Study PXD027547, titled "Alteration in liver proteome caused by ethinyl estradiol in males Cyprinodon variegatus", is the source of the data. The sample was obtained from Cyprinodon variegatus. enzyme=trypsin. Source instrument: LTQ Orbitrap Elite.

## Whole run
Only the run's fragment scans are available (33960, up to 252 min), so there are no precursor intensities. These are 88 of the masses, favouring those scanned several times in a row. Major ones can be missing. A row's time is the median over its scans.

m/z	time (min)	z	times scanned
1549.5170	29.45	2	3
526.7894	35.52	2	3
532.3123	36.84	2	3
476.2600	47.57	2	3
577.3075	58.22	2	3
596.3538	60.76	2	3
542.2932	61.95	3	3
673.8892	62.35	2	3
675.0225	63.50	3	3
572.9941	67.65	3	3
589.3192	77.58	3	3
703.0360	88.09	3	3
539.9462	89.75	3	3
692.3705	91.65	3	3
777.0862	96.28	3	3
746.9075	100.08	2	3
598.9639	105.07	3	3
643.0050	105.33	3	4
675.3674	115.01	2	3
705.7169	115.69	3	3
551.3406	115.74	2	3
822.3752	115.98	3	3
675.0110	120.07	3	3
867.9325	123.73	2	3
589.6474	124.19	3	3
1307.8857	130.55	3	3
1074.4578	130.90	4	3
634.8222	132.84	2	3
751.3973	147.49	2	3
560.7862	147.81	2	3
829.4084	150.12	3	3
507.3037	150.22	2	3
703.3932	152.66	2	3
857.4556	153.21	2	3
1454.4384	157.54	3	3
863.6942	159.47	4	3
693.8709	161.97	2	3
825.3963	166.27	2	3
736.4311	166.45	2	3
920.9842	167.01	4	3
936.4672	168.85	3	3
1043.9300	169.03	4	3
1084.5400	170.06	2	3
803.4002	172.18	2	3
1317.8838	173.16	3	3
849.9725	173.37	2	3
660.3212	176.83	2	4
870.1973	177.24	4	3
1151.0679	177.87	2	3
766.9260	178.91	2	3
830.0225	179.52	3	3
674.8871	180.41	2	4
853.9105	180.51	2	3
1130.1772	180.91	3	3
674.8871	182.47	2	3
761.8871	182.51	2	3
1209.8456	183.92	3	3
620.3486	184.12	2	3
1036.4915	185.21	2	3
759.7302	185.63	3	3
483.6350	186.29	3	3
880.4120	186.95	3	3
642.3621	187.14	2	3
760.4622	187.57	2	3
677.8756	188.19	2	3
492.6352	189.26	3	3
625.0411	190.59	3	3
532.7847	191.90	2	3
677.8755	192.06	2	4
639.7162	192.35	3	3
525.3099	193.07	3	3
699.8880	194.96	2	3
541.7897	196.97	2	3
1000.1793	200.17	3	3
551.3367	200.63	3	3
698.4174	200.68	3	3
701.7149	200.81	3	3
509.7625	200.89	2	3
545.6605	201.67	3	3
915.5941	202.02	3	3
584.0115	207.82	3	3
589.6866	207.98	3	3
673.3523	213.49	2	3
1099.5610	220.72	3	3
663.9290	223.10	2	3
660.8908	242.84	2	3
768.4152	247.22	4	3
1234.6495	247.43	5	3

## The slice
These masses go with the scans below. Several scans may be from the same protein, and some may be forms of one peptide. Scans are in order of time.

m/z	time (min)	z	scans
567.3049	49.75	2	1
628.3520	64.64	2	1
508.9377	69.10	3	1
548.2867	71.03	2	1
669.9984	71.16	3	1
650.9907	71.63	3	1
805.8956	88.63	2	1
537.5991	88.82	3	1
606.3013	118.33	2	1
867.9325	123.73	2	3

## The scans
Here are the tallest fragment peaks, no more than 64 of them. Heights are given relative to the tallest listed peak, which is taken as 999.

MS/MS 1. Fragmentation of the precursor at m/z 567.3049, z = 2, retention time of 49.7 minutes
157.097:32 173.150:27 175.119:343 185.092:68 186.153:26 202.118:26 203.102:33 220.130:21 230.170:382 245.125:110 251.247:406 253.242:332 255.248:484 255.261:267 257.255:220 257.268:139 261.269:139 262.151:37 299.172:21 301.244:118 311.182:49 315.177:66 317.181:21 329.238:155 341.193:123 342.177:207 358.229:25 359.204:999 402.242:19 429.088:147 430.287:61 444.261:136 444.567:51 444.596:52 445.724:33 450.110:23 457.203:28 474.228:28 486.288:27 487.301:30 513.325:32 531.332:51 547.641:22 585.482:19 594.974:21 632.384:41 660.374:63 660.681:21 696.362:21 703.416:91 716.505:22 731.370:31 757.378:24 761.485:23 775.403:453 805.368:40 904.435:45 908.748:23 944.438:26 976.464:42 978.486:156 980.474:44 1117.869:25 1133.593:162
Peak annotations:
175.12	y1
262.15	y2
359.20	y3
474.23	y4
805.37	y7
329.24	b1
430.29	b2
531.33	b3
660.37	b4
775.40	b5
245.13	y2-NH3
341.19	y3-H2O
342.18	y3-NH3
457.20	y4-NH3
513.33	b3-H2O
301.24	a1
632.38	a4
1133.59	prec
157.10	PS-CO internal
185.09	PS internal
203.10	TT internal
230.17	intact tag
Sequences that fit: {"[TMT6plex]-VTTEDPSR": "high"}
Protein: Pyruvate carboxylase (A0A3Q2FYH2)

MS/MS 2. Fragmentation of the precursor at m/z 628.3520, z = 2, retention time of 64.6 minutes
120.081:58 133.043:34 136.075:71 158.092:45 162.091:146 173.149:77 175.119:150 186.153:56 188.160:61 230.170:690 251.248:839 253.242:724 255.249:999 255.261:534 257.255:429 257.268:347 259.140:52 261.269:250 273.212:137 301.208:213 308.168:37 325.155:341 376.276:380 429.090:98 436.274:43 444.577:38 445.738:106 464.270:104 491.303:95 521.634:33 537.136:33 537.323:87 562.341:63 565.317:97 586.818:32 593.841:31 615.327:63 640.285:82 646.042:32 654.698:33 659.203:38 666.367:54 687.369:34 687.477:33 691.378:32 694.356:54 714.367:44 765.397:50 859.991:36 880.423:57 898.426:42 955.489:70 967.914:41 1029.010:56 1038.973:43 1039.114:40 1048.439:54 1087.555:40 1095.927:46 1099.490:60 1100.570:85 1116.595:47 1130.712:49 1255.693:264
Peak annotations:
376.28	y1
491.30	y2
562.34	y3
691.38	y4
955.49	y6
301.21	b1
464.27	b2
565.32	b3
694.36	b4
765.40	b5
880.42	b6
273.21	a1
436.27	a2
537.32	a3
666.37	a4
1255.69	prec
136.08	immonium Y
230.17	intact tag
Sequences that fit: {"[TMT6plex]-AYTEAN[Deamidated]K[TMT6plex]": "high"}
Protein: Pyruvate carboxylase (A0A3Q2FYH2)

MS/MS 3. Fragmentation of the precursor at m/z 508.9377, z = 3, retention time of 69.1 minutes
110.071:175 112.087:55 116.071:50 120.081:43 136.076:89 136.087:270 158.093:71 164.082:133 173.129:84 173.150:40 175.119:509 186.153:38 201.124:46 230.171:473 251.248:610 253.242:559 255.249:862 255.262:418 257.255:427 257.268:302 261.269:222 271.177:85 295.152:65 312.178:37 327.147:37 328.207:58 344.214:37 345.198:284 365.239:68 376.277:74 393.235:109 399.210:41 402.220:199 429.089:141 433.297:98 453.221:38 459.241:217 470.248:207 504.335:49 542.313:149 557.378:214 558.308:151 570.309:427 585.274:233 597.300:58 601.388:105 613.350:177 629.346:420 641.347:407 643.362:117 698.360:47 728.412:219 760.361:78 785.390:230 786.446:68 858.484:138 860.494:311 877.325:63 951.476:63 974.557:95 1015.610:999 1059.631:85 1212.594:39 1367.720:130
Peak annotations:
175.12	y1
312.18	y2
399.21	y3
470.25	y4
585.27	y5
698.36	y6
785.39	y7
345.20	b1
402.22	b2
570.31	b4
641.35	b5
158.09	y1-NH3
295.15	y2-NH3
453.22	y4-NH3
542.31	a4
613.35	a5
110.07	immonium H
112.09	immonium R-NH3
230.17	intact tag
Sequences that fit: {"[TMT6plex]-N[Deamidated]GPAAVSIDASHR": "high"}
Protein: Zgc:110239 (A0A3Q2C7M5)

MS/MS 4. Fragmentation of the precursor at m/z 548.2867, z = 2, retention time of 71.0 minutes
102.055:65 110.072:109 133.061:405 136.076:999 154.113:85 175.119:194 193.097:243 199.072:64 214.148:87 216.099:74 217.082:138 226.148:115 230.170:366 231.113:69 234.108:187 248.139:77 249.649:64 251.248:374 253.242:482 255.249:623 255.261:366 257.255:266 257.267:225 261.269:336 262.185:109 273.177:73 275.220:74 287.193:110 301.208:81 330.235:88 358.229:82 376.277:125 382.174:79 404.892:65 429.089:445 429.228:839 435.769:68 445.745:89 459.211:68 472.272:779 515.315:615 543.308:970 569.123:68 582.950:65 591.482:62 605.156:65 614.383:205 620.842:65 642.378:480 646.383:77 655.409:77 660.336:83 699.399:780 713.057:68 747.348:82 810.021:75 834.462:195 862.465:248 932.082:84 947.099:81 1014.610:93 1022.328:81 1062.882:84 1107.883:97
Peak annotations:
133.06	y1
234.11	y2
287.19	b1
358.23	b2
472.27	b3
543.31	b4
642.38	b5
699.40	b6
862.47	b7
216.10	y2-H2O
217.08	y2-NH3
330.24	a2
515.32	a4
614.38	a5
834.46	a7
136.08	immonium Y
230.17	intact tag
Sequences that fit: {"[TMT6plex]-GANAVGYTN": "high"}
Protein: Pyruvate carboxylase (A0A3Q2FYH2)

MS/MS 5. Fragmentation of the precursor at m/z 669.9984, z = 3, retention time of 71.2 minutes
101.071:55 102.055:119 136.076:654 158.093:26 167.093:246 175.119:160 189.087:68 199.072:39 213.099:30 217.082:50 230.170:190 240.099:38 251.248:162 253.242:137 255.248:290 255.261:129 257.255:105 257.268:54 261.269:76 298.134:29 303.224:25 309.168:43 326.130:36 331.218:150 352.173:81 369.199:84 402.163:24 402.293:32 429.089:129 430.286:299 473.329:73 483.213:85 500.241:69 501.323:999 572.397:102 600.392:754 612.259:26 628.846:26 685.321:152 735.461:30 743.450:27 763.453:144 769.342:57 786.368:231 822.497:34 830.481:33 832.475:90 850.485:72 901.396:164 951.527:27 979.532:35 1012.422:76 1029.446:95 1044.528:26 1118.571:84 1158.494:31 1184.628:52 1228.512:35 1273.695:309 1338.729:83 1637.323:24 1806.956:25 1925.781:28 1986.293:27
Peak annotations:
175.12	y1
369.20	y2
500.24	y3
685.32	y5
786.37	y6
901.40	y7
1029.45	y8
1158.49	y9
331.22	b1
430.29	b2
501.32	b3
600.39	b4
763.45	b5
850.49	b6
979.53	b7
158.09	y1-NH3
352.17	y2-NH3
483.21	y3-NH3
769.34	y6-NH3
1012.42	y8-NH3
1228.51	y10-NH3
832.48	b6-H2O
303.22	a1
402.29	a2
473.33	a3
572.40	a4
735.46	a5
822.50	a6
189.09	SE-CO internal
199.07	SE-H2O internal
217.08	SE internal
298.13	MH[Carbamidomethyl]-CO internal
326.13	MH[Carbamidomethyl] internal
402.16	QDTG internal
101.07	immonium Q
102.06	immonium E
136.08	immonium Y
230.17	intact tag
Sequences that fit: {"[TMT6plex]-TVAVYSEQDTGQMH[Carbamidomethyl]R": "fairly high"}
Protein: Pyruvate carboxylase (A0A3Q2FYH2)

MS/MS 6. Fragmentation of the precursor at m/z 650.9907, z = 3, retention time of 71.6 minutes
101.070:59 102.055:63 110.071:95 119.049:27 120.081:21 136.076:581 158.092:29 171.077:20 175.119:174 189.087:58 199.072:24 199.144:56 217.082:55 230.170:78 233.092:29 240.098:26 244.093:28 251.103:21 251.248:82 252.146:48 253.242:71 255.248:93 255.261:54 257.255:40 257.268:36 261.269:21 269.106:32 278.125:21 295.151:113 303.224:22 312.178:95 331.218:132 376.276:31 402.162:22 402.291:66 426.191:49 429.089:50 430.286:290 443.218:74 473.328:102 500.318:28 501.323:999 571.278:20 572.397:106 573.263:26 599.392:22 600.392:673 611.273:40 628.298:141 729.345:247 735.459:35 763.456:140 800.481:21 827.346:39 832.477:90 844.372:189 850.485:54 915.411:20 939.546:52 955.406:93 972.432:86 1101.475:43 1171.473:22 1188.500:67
Against scan 5, this peptide measures about 57.02 Da lighter. The peaks in common include scan 5's b1, b2, b3, b4, b5, b6 and y1. Shifted by that mass: scan 5's y2 to 312.18, y3 to 443.22, y5 to 628.30, y6 to 729.35, y7 to 844.37.
Peak annotations:
175.12	y1
312.18	y2
443.22	y3
571.28	y4
628.30	y5
729.35	y6
844.37	y7
972.43	y8
1101.48	y9
1188.50	y10
331.22	b1
430.29	b2
501.32	b3
600.39	b4
763.46	b5
850.49	b6
158.09	y1-NH3
295.15	y2-NH3
426.19	y3-NH3
611.27	y5-NH3
827.35	y7-NH3
955.41	y8-NH3
1171.47	y10-NH3
832.48	b6-H2O
303.22	a1
402.29	a2
473.33	a3
572.40	a4
735.46	a5
189.09	SE-CO internal
199.07	SE-H2O internal
217.08	SE internal
233.09	YS-H2O internal
244.09	QD internal
251.10	YS internal
269.11	MH internal
402.16	QDTG internal
101.07	immonium Q
102.06	immonium E
110.07	immonium H
136.08	immonium Y
230.17	intact tag
Sequences that fit: {"[TMT6plex]-TVAVYSEQDTGQMHR": "high"}
Protein: Pyruvate carboxylase (A0A3Q2FYH2)

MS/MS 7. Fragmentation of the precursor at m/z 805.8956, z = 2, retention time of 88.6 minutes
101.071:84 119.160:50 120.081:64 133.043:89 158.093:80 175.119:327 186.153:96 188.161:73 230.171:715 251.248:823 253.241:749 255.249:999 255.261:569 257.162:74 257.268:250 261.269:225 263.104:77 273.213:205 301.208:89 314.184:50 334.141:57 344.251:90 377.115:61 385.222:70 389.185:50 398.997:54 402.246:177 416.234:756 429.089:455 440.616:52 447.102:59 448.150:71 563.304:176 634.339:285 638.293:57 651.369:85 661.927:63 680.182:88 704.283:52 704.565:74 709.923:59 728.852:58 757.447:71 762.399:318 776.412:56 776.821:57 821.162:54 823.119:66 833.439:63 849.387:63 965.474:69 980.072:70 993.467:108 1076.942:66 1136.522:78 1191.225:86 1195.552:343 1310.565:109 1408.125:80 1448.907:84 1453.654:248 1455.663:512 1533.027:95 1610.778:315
Peak annotations:
175.12	y1
402.25	y4
849.39	y8
1195.55	y11
1310.57	y12
301.21	b1
416.23	b2
563.30	b3
634.34	b4
762.40	b5
833.44	b6
993.47	b7
158.09	y1-NH3
257.16	y2-NH3
314.18	y3-NH3
385.22	y4-NH3
273.21	a1
965.47	a7
1610.78	prec
334.14	DFA internal
377.12	C[Carbamidomethyl]SE internal
448.15	AC[Carbamidomethyl]SE internal
101.07	immonium Q
120.08	immonium F
133.04	immonium C(cam)
230.17	intact tag
Sequences that fit: {"[TMT6plex]-ADFAQAC[Carbamidomethyl]SEAGVR": "high"}
Protein: Pyruvate carboxylase (A0A3Q2FYH2)

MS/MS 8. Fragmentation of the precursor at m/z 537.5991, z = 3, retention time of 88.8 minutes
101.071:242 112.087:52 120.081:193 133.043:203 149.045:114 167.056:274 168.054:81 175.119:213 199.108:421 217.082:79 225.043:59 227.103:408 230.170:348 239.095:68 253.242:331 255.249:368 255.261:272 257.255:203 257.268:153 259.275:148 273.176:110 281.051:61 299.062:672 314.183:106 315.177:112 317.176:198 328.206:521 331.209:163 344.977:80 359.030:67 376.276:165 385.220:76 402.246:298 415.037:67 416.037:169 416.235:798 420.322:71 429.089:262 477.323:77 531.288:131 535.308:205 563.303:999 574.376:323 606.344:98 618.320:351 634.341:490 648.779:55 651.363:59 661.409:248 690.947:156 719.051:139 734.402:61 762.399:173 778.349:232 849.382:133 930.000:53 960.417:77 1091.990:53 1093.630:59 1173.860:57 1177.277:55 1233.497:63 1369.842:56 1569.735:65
Same neutral mass as scan 7, at another charge and at about the same time. Shared peaks include that scan's b2, b3, b4, b5, y1, y4 and y8.
Peak annotations:
175.12	y1
331.21	y3
402.25	y4
531.29	y5
618.32	y6
778.35	y7
849.38	y8
416.24	b2
563.30	b3
634.34	b4
762.40	b5
314.18	y3-NH3
385.22	y4-NH3
960.42	y9-NH3
535.31	a3
606.34	a4
734.40	a5
101.07	immonium Q
112.09	immonium R-NH3
120.08	immonium F
133.04	immonium C(cam)
230.17	intact tag
Sequences that fit: {"[TMT6plex]-ADFAQAC[Carbamidomethyl]SEAGVR": "high"}
Protein: Pyruvate carboxylase (A0A3Q2FYH2)

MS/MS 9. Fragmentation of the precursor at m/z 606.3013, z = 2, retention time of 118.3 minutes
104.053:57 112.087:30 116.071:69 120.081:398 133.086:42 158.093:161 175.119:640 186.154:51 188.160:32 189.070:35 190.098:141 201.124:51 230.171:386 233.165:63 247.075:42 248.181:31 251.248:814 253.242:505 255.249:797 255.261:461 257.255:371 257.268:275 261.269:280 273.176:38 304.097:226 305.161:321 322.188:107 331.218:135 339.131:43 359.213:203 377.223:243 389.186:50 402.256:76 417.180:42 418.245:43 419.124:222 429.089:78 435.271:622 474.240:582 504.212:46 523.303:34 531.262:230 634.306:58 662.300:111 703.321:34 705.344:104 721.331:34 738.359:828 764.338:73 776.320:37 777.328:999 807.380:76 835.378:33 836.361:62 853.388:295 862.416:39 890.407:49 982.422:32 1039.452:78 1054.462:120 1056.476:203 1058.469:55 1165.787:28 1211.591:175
Peak annotations:
175.12	y1
322.19	y2
435.27	y3
738.36	y6
853.39	y7
359.21	b1
474.24	b2
531.26	b3
662.30	b4
777.33	b5
890.41	b6
158.09	y1-NH3
305.16	y2-NH3
418.25	y3-NH3
721.33	y6-NH3
835.38	y7-H2O
836.36	y7-NH3
331.22	a1
634.31	a4
862.42	a6
1211.59	prec
189.07	GM internal
247.08	MD internal
304.10	N[Deamidated]GM internal
417.18	GMDI internal
419.12	N[Deamidated]GMD internal
104.05	immonium M
112.09	immonium R-NH3
120.08	immonium F
230.17	intact tag
Sequences that fit: {"[TMT6plex]-EN[Deamidated]GMDIFR": "high"}
Protein: Pyruvate carboxylase (A0A3Q2FYH2)

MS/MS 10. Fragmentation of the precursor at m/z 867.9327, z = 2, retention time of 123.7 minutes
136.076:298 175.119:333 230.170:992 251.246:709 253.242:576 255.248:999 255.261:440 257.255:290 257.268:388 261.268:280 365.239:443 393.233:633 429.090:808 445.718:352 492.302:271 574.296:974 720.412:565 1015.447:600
Peak annotations:
175.12	y1
574.30	y5
1015.45	y8
393.23	b1
492.30	b2
720.41	b4
365.24	a1
136.08	immonium Y
230.17	intact tag
Sequences that fit: {"[TMT6plex]-YVIDYYDGEVNR": "fairly high"}
Protein: Holocytochrome c-type synthase (A0A3Q2DLV7)

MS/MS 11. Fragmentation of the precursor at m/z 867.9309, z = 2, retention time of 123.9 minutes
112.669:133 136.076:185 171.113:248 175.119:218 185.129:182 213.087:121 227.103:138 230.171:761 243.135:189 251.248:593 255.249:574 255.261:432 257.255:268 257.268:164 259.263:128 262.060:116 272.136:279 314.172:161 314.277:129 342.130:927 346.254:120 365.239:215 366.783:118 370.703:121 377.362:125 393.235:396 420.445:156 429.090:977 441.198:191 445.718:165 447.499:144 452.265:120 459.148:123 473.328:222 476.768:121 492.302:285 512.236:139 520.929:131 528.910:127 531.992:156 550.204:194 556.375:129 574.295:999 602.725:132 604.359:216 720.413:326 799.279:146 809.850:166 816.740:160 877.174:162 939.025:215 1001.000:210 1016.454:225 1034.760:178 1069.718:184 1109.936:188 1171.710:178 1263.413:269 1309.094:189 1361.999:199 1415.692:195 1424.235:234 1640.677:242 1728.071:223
The same precursor as scan 10 and at about the same time. The peaks in common include that scan's b1, b2, b4, y1 and y5.
Peak annotations:
175.12	y1
574.30	y5
393.24	b1
492.30	b2
720.41	b4
272.14	y2-NH3
365.24	a1
136.08	immonium Y
230.17	intact tag
Sequences that fit: {"[TMT6plex]-YVIDYYDGEVNR": "fairly high"}
Protein: Holocytochrome c-type synthase (A0A3Q2DLV7)

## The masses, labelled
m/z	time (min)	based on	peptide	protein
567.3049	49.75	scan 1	[TMT6plex]-VTTEDPSR	Pyruvate carboxylase (A0A3Q2FYH2)
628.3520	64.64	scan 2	[TMT6plex]-AYTEAN[Deamidated]K[TMT6plex]	Pyruvate carboxylase (A0A3Q2FYH2)
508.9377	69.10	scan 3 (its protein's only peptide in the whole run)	[TMT6plex]-N[Deamidated]GPAAVSIDASHR	Zgc:110239 (A0A3Q2C7M5) (rests on one peptide)
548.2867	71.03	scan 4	[TMT6plex]-GANAVGYTN	Pyruvate carboxylase (A0A3Q2FYH2)
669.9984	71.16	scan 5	[TMT6plex]-TVAVYSEQDTGQMH[Carbamidomethyl]R	Pyruvate carboxylase (A0A3Q2FYH2)
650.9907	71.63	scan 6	[TMT6plex]-TVAVYSEQDTGQMHR	Pyruvate carboxylase (A0A3Q2FYH2)
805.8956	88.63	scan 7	[TMT6plex]-ADFAQAC[Carbamidomethyl]SEAGVR	Pyruvate carboxylase (A0A3Q2FYH2)
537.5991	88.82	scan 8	[TMT6plex]-ADFAQAC[Carbamidomethyl]SEAGVR	Pyruvate carboxylase (A0A3Q2FYH2)
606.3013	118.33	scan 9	[TMT6plex]-EN[Deamidated]GMDIFR	Pyruvate carboxylase (A0A3Q2FYH2)
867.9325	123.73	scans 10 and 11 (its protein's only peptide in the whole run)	[TMT6plex]-YVIDYYDGEVNR	Holocytochrome c-type synthase (A0A3Q2DLV7) (rests on one peptide)

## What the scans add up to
- Scans 1, 2, 4, 5, 6, 7, 8 and 9: 6 peptides of Pyruvate carboxylase (A0A3Q2FYH2). These scans cover residues 64-78, 126-138, 379-386, 646-654, 669-676 and 894-900 of its 1180 residues.